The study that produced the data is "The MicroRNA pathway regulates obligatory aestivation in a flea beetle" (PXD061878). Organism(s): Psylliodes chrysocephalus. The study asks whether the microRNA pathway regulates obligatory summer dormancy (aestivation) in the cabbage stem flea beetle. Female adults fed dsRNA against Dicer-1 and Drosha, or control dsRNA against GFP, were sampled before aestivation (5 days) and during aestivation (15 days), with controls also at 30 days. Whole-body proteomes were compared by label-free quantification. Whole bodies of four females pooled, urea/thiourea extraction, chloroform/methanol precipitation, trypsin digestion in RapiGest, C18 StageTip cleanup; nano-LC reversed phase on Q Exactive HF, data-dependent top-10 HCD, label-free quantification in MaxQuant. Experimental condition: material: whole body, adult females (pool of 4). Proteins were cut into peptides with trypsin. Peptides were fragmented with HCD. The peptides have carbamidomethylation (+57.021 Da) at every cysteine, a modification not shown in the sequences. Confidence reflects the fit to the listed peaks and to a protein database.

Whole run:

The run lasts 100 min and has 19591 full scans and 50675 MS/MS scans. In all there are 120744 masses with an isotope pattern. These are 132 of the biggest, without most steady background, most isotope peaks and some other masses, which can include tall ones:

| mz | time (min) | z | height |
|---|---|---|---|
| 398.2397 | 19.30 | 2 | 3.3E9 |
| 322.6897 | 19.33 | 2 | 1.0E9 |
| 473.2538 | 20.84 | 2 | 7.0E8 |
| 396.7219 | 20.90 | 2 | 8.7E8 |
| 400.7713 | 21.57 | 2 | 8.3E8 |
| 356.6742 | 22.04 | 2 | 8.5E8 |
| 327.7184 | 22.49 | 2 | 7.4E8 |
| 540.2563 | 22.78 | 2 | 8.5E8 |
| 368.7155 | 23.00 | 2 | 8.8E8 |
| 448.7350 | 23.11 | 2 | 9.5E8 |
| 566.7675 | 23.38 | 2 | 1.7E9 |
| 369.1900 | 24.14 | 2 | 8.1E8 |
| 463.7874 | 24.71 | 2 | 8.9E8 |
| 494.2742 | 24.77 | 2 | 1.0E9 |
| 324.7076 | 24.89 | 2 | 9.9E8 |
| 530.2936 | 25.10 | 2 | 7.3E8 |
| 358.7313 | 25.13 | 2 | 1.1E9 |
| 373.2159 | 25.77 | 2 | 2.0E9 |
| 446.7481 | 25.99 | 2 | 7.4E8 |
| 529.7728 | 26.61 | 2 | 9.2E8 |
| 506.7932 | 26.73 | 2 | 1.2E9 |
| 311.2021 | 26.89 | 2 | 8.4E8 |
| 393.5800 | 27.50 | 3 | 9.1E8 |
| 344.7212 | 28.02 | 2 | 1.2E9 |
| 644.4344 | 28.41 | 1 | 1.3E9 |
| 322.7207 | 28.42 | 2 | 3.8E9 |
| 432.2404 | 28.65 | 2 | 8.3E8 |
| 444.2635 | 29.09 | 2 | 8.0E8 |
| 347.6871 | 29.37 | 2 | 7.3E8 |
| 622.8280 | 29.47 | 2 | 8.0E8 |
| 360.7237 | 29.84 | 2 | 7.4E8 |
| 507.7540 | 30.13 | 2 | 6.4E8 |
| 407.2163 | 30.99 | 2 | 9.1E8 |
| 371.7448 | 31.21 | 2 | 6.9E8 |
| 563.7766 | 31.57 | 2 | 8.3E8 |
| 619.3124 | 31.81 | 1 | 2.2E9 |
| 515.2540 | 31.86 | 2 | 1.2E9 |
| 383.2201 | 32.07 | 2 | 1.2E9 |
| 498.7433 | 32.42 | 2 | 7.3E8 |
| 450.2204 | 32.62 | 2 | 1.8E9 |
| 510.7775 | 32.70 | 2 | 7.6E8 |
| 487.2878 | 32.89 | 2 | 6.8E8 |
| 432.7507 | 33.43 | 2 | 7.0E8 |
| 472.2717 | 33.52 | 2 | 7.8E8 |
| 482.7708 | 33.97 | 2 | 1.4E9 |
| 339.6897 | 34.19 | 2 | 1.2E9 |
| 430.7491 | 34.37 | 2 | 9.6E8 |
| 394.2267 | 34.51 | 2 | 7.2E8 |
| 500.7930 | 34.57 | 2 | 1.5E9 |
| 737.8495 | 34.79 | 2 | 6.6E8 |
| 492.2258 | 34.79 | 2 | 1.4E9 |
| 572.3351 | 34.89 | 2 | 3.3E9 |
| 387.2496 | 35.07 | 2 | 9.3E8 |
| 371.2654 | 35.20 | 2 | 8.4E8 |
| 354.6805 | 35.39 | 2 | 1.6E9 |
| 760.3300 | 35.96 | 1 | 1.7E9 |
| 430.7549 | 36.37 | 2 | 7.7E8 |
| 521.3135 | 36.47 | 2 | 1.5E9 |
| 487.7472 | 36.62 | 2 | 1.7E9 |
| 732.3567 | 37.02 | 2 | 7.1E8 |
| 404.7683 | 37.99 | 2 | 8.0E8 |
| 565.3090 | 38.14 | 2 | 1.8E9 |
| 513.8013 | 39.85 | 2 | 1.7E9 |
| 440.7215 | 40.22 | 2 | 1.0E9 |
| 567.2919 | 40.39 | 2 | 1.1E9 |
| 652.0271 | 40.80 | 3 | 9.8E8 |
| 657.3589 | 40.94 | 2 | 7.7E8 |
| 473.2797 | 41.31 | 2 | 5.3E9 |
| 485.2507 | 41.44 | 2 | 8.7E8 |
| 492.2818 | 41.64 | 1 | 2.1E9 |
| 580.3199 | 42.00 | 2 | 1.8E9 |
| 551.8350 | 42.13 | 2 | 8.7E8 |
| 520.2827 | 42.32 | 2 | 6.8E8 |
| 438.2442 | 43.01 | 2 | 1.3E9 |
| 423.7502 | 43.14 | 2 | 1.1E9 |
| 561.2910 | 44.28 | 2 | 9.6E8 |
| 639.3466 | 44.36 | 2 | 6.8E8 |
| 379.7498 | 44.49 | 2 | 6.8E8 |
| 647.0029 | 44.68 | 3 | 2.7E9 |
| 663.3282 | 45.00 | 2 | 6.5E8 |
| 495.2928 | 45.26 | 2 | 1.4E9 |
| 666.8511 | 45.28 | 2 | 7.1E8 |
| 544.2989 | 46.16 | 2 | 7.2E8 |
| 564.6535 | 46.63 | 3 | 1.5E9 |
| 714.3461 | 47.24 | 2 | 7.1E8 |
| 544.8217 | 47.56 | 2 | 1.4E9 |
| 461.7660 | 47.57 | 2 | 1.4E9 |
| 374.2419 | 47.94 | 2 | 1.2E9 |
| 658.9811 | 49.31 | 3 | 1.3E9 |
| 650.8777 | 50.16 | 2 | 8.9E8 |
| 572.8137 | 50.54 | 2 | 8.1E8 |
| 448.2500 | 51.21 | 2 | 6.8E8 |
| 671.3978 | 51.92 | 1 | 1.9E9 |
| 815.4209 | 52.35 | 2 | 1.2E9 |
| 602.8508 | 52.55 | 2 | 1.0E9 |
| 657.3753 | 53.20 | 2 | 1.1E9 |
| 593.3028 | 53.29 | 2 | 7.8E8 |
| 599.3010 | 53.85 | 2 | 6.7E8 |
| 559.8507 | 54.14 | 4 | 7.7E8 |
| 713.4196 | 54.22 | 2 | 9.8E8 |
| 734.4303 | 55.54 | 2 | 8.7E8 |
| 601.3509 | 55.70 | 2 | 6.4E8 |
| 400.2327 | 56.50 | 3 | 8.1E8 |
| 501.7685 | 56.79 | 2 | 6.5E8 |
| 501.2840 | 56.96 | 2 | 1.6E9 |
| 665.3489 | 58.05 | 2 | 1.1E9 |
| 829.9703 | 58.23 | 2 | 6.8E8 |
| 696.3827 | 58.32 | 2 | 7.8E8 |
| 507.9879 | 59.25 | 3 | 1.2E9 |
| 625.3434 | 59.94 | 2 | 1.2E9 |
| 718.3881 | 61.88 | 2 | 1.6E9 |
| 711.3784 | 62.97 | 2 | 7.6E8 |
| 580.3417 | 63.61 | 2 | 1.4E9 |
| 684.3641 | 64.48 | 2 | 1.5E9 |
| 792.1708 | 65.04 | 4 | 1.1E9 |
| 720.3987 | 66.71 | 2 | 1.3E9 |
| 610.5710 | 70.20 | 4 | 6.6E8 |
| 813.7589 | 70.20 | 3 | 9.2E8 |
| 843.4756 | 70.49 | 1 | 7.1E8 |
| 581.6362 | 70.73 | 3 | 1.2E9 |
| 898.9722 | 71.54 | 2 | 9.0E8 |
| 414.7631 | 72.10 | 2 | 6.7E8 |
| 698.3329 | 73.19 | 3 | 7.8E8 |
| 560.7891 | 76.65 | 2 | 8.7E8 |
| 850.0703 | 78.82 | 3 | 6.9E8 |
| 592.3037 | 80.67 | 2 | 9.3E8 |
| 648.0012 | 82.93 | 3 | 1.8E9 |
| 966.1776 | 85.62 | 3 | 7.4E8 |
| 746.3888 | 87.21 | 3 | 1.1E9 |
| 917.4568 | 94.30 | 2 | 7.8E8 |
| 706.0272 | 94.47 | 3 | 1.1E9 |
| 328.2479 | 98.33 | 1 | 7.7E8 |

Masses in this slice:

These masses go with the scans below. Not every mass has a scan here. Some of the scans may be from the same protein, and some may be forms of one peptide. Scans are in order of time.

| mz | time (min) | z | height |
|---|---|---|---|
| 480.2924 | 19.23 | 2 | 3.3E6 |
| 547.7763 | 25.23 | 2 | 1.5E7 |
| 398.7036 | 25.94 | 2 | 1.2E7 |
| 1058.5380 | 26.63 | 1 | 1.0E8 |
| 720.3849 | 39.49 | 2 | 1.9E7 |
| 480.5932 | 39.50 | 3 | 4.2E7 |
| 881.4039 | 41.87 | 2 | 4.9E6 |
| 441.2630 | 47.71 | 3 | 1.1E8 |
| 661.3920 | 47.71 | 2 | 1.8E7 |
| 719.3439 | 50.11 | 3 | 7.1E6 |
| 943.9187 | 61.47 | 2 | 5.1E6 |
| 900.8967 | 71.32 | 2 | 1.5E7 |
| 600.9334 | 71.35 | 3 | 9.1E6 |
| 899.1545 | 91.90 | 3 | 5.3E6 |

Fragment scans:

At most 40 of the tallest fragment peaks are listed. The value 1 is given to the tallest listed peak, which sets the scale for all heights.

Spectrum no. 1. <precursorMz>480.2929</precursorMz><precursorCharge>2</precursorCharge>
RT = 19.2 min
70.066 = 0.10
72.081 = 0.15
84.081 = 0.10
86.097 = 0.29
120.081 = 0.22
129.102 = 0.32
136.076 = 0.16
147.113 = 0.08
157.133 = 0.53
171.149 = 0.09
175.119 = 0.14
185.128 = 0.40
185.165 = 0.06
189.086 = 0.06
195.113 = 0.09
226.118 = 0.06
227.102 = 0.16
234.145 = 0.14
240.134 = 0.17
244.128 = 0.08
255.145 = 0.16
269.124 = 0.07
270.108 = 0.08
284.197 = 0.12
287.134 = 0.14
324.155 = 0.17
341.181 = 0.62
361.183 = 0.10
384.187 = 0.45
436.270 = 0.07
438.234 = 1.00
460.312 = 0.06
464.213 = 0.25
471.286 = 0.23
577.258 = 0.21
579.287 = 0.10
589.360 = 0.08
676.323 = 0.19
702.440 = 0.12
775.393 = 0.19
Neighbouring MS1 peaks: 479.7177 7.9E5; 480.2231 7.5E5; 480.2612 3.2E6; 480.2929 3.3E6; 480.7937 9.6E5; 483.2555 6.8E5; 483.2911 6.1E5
Putative peptide: EKIEIISK (prob. 0.99)
From: C-1-tetrahydrofolate synthase, cytoplasmic (PSYICH_LOCUS15104, A0A9P0GLG2)
Peak labels: 129.102 = y1-H2O, 86.097 = imm L/I, 471.286 = precursor-H2O^2, 240.134 = b2-H2O, 234.145 = y2, 702.440 = y6, 84.081 = imm K-NH3, 147.113 = y1, 589.360 = y5, 460.312 = y4

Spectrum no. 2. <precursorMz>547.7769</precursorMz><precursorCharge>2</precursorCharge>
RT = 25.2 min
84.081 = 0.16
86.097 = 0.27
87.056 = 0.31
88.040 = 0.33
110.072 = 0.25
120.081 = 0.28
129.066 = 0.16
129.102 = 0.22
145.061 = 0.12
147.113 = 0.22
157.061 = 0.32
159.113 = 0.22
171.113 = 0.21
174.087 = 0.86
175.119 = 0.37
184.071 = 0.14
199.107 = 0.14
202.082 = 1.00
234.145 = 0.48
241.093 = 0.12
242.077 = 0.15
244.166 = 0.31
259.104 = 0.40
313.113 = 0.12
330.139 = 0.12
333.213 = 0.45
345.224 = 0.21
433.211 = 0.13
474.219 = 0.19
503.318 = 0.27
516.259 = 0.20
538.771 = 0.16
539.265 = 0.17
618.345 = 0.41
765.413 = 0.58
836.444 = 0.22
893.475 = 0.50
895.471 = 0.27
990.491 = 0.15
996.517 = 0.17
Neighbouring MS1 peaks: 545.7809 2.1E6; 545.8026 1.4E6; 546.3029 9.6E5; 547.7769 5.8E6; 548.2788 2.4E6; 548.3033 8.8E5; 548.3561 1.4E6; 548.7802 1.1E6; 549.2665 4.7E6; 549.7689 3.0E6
Putative peptide: NSGAFDAVVSK (prob. 0.99)
From: C-1-tetrahydrofolate synthase, cytoplasmic (PSYICH_LOCUS15104, A0A9P0GLG2)
Peak labels: 202.082 = b2, 174.087 = a2, 765.413 = y7, 893.475 = y9, 234.145 = y2, 333.213 = y3, 618.345 = y6, 259.104 = b3, 88.040 = imm D, 87.056 = a1, 120.081 = imm F, 503.318 = y5, 129.102 = y1-H2O, 836.444 = y8, 147.113 = y1, 171.113 = int AV, 539.265 = precursor-NH3^2, 129.066 = int GA, 84.081 = imm K-NH3, 538.771 = precursor-H2O^2, 242.077 = b3-NH3, 184.071 = b2-H2O, 433.211 = int FDAV, 330.139 = b4, 145.061 = int SG, 313.113 = b4-NH3, 241.093 = b3-H2O

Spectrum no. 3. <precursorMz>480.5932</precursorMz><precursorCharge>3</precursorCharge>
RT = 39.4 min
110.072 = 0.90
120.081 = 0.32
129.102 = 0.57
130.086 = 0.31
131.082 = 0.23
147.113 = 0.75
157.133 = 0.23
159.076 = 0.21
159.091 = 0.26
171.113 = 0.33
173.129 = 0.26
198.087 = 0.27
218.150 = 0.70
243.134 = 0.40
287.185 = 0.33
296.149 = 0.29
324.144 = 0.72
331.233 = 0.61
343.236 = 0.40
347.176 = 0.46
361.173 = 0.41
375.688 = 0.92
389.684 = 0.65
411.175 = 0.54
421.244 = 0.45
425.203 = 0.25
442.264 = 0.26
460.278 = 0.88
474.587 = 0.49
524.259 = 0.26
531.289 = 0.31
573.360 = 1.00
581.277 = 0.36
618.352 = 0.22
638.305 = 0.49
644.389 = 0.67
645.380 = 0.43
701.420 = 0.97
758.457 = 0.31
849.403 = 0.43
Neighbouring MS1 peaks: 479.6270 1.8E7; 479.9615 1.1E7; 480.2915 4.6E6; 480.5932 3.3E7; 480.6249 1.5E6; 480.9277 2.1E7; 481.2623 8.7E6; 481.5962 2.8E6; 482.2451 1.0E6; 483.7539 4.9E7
Putative peptide: HWSLGGTGAIELAK (prob. 0.99)
From: C-1-tetrahydrofolate synthase, cytoplasmic (PSYICH_LOCUS15104, A0A9P0GLG2)
Peak labels: 573.360 = y5, 701.420 = y7, 110.072 = imm H, 460.278 = y4, 147.113 = y1, 324.144 = b2, 218.150 = y2, 644.389 = y6, 389.684 = b8-H2O^2, 331.233 = y3, 129.102 = y1-H2O, 411.175 = b3, 638.305 = b6, 474.587 = precursor-H2O^3, 421.244 = y9-H2O^2, 849.403 = b9-H2O, 361.173 = b7-H2O^2, 243.134 = int IE, 581.277 = b5, 287.185 = y5^2, 171.113 = int LG, 130.086 = y1-NH3, 296.149 = a2, 442.264 = y4-H2O, 159.091 = imm W, 524.259 = b4, 425.203 = b9-H2O^2, 131.082 = int GT-CO, 159.076 = int GT

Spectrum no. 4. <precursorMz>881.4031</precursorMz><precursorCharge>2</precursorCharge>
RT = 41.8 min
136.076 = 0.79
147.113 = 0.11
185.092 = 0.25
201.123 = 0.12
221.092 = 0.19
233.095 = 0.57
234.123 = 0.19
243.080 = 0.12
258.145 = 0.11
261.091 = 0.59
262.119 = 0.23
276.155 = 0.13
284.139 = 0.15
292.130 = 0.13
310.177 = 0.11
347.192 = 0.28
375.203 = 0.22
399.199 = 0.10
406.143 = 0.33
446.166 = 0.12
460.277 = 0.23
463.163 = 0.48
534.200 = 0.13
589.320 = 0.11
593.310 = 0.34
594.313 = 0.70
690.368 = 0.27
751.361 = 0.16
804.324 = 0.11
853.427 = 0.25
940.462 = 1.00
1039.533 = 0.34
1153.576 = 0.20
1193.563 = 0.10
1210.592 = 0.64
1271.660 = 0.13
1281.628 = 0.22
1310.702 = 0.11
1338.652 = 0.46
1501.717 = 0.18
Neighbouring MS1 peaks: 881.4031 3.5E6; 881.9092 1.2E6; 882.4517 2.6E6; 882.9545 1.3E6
Putative peptide: EMYGAGNVSYTELAEK (prob. 0.99)
From: C-1-tetrahydrofolate synthase, cytoplasmic (PSYICH_LOCUS15104, A0A9P0GLG2)
Peak labels: 940.462 = y8, 136.076 = imm Y, 1210.592 = y11, 261.091 = b2, 233.095 = a2, 463.163 = b4-H2O, 1338.652 = y13, 1039.533 = y9, 406.143 = b3-H2O, 347.192 = y3, 690.368 = y6, 853.427 = y7, 460.277 = y4, 1281.628 = y12, 1153.576 = y10, 221.092 = int YG, 1501.717 = y14, 751.361 = y14^2, 534.200 = b5-H2O, 276.155 = y2, 292.130 = int YGA, 243.080 = b2-H2O, 589.320 = y5, 258.145 = y2-H2O, 147.113 = y1, 1193.563 = y11-NH3

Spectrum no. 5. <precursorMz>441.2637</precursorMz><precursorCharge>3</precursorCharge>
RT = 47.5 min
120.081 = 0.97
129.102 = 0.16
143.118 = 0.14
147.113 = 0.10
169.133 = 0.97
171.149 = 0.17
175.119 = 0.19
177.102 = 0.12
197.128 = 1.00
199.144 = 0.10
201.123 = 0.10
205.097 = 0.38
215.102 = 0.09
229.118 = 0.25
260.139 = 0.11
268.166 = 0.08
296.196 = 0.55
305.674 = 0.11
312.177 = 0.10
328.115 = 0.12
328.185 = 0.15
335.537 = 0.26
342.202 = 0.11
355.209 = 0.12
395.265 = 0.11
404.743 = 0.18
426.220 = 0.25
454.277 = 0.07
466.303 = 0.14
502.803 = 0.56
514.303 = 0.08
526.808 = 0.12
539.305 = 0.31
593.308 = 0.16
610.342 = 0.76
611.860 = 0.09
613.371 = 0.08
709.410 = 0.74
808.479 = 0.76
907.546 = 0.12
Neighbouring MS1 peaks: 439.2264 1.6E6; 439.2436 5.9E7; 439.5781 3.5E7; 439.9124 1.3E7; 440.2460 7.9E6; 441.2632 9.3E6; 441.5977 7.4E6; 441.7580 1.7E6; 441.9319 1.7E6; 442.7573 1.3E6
Putative peptide: FGIPVVVAINHR (prob. 0.99)
From: C-1-tetrahydrofolate synthase, cytoplasmic (PSYICH_LOCUS15104, A0A9P0GLG2)
Peak labels: 197.128 = int PV, 120.081 = imm F, 169.133 = int PV-CO, 610.342 = y5, 808.479 = y7, 709.410 = y6, 502.803 = y9^2, 296.196 = int PVV, 205.097 = b2, 539.305 = y4, 335.537 = y9^3, 426.220 = y3, 175.119 = y1, 404.743 = y7^2, 171.149 = int VV-CO, 466.303 = int PVVVA, 177.102 = a2, 907.546 = y8, 355.209 = y6^2, 395.265 = int PVVV, 305.674 = y5^2, 199.144 = int VV, 312.177 = y2, 514.303 = b5, 268.166 = int GIP, 613.371 = b6, 454.277 = y8^2

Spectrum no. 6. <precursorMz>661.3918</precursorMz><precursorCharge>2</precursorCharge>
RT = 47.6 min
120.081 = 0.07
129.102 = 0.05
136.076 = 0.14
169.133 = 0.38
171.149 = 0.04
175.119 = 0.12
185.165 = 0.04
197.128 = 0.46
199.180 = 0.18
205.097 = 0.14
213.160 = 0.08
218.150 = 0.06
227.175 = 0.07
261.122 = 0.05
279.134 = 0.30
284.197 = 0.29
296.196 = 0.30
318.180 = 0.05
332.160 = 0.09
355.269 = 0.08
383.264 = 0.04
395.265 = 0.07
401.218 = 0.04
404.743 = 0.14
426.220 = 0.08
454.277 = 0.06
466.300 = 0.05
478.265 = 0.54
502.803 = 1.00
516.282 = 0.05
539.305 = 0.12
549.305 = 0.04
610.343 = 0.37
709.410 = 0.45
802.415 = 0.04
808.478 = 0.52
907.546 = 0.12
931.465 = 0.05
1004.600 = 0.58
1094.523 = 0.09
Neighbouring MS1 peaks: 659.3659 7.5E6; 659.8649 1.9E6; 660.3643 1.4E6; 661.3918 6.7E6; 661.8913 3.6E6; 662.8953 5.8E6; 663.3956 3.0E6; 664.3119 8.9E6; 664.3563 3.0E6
The same neutral mass as scan 5, at another charge and at about the same time. Shared peaks include that scan's y4, y5, y6, y7, y7^2, y8, y8^2 and y9^2.
Putative peptide: FGIPVVVAINHR (prob. 0.99)
From: C-1-tetrahydrofolate synthase, cytoplasmic (PSYICH_LOCUS15104, A0A9P0GLG2)
Peak labels: 502.803 = y9^2, 1004.600 = y9, 808.478 = y7, 197.128 = int PV, 709.410 = y6, 169.133 = int PV-CO, 610.343 = y5, 296.196 = int PVV, 284.197 = int VAI, 205.097 = b2, 404.743 = y7^2, 175.119 = y1, 539.305 = y4, 907.546 = y8, 426.220 = y3, 395.265 = int PVVV, 120.081 = imm F, 454.277 = y8^2, 466.300 = int PVVVA, 318.180 = b3, 383.264 = int VVAI

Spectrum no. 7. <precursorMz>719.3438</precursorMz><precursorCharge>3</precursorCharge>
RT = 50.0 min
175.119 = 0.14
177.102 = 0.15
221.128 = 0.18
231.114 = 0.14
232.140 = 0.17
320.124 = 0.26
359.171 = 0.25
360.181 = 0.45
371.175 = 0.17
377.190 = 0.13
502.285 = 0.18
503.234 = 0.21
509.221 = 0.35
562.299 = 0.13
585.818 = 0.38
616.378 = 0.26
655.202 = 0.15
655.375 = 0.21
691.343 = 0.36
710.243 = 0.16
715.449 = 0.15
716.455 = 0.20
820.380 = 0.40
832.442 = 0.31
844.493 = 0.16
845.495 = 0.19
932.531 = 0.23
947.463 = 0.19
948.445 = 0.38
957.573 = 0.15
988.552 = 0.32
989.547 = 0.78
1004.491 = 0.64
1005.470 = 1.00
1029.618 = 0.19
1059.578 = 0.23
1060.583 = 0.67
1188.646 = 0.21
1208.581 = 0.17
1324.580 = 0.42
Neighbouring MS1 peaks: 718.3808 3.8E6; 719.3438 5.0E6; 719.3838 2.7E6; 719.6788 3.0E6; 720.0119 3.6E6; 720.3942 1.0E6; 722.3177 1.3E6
Putative peptide: IREYEEQGFGDLPICMAK (prob. 0.99)
From: C-1-tetrahydrofolate synthase, cytoplasmic (PSYICH_LOCUS15104, A0A9P0GLG2)
Peak labels: 1005.470 = b8, 1004.491 = y9, 360.181 = y6^2, 1324.580 = b11, 820.380 = b6, 948.445 = b7, 691.343 = b5, 509.221 = y4, 832.442 = y7, 320.124 = int FGD, 503.234 = b8^2, 947.463 = y8, 371.175 = int PIC, 1208.581 = y11, 562.299 = b4

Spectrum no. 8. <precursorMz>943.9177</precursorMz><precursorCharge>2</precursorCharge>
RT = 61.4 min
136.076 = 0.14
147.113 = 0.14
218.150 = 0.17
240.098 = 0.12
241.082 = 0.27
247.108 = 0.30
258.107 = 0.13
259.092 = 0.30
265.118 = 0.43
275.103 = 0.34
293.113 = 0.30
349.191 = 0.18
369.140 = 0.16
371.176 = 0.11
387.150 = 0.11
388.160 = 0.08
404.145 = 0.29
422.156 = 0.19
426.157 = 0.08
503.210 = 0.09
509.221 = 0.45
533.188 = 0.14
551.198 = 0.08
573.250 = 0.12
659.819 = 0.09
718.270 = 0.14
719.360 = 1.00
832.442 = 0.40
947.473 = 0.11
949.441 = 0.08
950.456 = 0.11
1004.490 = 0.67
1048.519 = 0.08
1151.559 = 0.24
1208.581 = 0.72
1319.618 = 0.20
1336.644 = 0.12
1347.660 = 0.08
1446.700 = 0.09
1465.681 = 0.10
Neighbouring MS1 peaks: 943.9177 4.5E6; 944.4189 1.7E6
Relative to scan 7, the neutral mass is about 269.19 Da lighter. The peaks in common include scan 7's y4, y7, y8, y9 and y11. Moved by the same mass: that scan's b4 to 293.113 (b2 here), b5 to 422.156 (b3 here), b6 to 551.198 (b4 here).
Putative peptide: EYEEQGFGDLPICMAK (prob. 0.99)
From: C-1-tetrahydrofolate synthase, cytoplasmic (PSYICH_LOCUS15104, A0A9P0GLG2)
Peak labels: 719.360 = y6, 1208.581 = y11, 1004.490 = y9, 509.221 = y4, 265.118 = a2, 832.442 = y7, 275.103 = b2-H2O, 259.092 = int EE, 293.113 = b2, 404.145 = b3-H2O, 241.082 = int EE-H2O, 1151.559 = y10, 1319.618 = y12-NH3, 422.156 = b3, 349.191 = y3, 218.150 = y2, 369.140 = int EEQ-H2O, 533.188 = b4-H2O, 147.113 = y1, 136.076 = imm Y, 718.270 = b6-H2O, 258.107 = int EQ, 1336.644 = y12, 240.098 = int EQ-H2O, 573.250 = int PICMA, 371.176 = int PIC, 947.473 = y8, 387.150 = int EEQ, 1465.681 = y13, 659.819 = y12-H2O^2, 551.198 = b4

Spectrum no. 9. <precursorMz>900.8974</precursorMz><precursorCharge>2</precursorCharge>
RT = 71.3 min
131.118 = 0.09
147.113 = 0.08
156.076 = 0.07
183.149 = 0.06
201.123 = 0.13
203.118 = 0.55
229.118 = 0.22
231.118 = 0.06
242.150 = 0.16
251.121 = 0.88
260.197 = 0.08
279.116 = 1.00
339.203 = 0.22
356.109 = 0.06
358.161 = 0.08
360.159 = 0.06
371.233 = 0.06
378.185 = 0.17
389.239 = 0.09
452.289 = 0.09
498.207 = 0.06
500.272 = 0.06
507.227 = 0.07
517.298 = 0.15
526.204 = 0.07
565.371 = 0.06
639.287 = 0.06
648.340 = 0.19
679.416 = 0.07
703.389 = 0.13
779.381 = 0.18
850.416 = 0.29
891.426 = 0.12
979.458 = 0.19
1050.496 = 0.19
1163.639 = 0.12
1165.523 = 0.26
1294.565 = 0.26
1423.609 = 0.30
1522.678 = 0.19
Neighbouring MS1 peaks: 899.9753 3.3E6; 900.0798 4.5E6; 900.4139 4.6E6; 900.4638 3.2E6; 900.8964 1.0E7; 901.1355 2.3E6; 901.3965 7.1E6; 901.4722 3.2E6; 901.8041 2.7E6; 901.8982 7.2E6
Putative peptide: FMVEEDAEAMMQELK (prob. 0.99)
From: EF-hand domain-containing protein (PSYICH_LOCUS11548, A0A9P0D238)
Peak labels: 279.116 = b2, 251.121 = a2, 1423.609 = y12, 850.416 = y7, 1165.523 = y10, 1294.565 = y11, 229.118 = int VE, 1522.678 = y13, 648.340 = y5, 979.458 = y8, 1050.496 = y9, 779.381 = y6, 378.185 = b3, 517.298 = y4, 201.123 = int VE-CO, 389.239 = y3, 260.197 = y2, 147.113 = y1, 358.161 = int VEE, 507.227 = b4, 231.118 = int MV, 500.272 = y4-NH3, 371.233 = y3-H2O, 360.159 = int MVE

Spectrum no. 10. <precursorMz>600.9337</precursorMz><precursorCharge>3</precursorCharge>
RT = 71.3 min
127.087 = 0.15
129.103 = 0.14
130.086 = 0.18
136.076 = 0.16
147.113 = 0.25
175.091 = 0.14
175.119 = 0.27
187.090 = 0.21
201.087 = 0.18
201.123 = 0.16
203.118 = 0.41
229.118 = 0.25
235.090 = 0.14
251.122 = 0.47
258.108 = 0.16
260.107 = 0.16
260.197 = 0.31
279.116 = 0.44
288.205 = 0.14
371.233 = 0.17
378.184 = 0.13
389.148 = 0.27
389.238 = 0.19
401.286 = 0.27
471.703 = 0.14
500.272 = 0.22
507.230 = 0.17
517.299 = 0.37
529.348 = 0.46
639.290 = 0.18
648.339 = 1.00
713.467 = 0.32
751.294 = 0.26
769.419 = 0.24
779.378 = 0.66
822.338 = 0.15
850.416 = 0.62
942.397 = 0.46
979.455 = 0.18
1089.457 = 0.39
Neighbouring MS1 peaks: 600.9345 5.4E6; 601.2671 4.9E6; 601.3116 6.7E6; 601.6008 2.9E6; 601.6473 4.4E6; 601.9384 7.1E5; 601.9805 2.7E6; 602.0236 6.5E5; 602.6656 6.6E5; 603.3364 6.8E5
Same neutral mass as scan 9, in a different charge state and at about the same time. Shared peaks include that scan's y1, y2, y3, y4, y5, y6, y7 and y8.
Putative peptide: FMVEEDAEAMMQELK (prob. 0.99)
From: EF-hand domain-containing protein (PSYICH_LOCUS11548, A0A9P0D238)
Peak labels: 648.339 = y5, 779.378 = y6, 850.416 = y7, 251.122 = a2, 279.116 = b2, 517.299 = y4, 260.197 = y2, 389.148 = int MQE, 751.294 = b6, 229.118 = int VE, 147.113 = y1, 500.272 = y4-NH3, 389.238 = y3, 130.086 = y1-NH3, 979.455 = y8, 201.087 = int AE, 507.230 = b4, 371.233 = y3-H2O, 201.123 = int VE-CO, 258.108 = int QE, 260.107 = int MQ, 822.338 = b7, 129.103 = y1-H2O, 378.184 = b3

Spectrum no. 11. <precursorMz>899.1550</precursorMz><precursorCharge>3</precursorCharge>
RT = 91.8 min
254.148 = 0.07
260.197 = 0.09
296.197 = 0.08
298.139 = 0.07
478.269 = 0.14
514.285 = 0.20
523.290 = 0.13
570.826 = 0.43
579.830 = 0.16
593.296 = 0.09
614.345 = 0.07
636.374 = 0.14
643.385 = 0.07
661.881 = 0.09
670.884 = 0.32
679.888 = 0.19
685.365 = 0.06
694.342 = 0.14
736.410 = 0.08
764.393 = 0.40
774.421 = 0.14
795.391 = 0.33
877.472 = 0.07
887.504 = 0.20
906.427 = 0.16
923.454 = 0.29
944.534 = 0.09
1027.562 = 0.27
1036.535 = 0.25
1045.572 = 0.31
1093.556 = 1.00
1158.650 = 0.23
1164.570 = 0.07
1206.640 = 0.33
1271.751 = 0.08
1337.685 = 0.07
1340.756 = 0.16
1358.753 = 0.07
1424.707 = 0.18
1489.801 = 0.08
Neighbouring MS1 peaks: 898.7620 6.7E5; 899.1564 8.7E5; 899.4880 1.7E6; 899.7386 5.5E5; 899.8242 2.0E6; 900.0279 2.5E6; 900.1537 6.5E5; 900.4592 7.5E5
Putative peptide: KGSIGTVMIGTILSMLGIQTTDSMLK (prob. 0.99)
From: EF-hand domain-containing protein (PSYICH_LOCUS11548, A0A9P0D238)
Peak labels: 1093.556 = y10, 570.826 = b12-H2O^2, 795.391 = y7, 1206.640 = y11, 670.884 = b14-H2O^2, 1045.572 = b11, 923.454 = y8, 1027.562 = b11-H2O, 1036.535 = y9, 1158.650 = b12, 887.504 = b9, 514.285 = b11-H2O^2, 679.888 = b14^2, 1424.707 = y13, 1340.756 = b14-H2O, 906.427 = y8-NH3, 579.830 = b12^2, 636.374 = b13^2, 774.421 = b8, 694.342 = y6, 478.269 = y4, 523.290 = b11^2, 944.534 = b10, 260.197 = y2, 593.296 = y5, 1271.751 = b13, 736.410 = b15-H2O^2, 1489.801 = b15, 643.385 = b7, 1337.685 = y12, 1358.753 = b14

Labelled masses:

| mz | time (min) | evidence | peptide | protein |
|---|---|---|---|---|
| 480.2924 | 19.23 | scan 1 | EKIEIISK | C-1-tetrahydrofolate synthase, cytoplasmic (A0A9P0GLG2) |
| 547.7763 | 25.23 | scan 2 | NSGAFDAVVSK | C-1-tetrahydrofolate synthase, cytoplasmic (A0A9P0GLG2) |
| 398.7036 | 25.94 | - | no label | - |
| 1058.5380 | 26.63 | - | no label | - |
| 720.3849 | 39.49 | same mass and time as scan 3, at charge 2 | HWSLGGTGAIELAK | C-1-tetrahydrofolate synthase, cytoplasmic (A0A9P0GLG2) |
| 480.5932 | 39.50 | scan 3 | HWSLGGTGAIELAK | C-1-tetrahydrofolate synthase, cytoplasmic (A0A9P0GLG2) |
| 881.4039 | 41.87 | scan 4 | EMYGAGNVSYTELAEK | C-1-tetrahydrofolate synthase, cytoplasmic (A0A9P0GLG2) |
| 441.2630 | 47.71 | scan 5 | FGIPVVVAINHR | C-1-tetrahydrofolate synthase, cytoplasmic (A0A9P0GLG2) |
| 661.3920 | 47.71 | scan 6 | FGIPVVVAINHR | C-1-tetrahydrofolate synthase, cytoplasmic (A0A9P0GLG2) |
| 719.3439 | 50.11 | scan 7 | IREYEEQGFGDLPICMAK | C-1-tetrahydrofolate synthase, cytoplasmic (A0A9P0GLG2) |
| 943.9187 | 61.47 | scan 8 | EYEEQGFGDLPICMAK | C-1-tetrahydrofolate synthase, cytoplasmic (A0A9P0GLG2) |
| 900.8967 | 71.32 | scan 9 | FMVEEDAEAMMQELK | EF-hand domain-containing protein (A0A9P0D238) |
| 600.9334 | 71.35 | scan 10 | FMVEEDAEAMMQELK | EF-hand domain-containing protein (A0A9P0D238) |
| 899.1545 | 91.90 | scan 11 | KGSIGTVMIGTILSMLGIQTTDSMLK | EF-hand domain-containing protein (A0A9P0D238) |

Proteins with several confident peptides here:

- Scans 1, 2, 3, 4, 5, 6, 7 and 8: 7 peptides of C-1-tetrahydrofolate synthase, cytoplasmic (PSYICH_LOCUS15104, A0A9P0GLG2). These scans cover residues 778-789, 806-830, 854-877 and 879-896 of its 965 residues.
- Scans 9, 10 and 11: 2 peptides of EF-hand domain-containing protein (PSYICH_LOCUS11548, A0A9P0D238). These scans cover residues 27-52 and 78-92 of its 131 residues.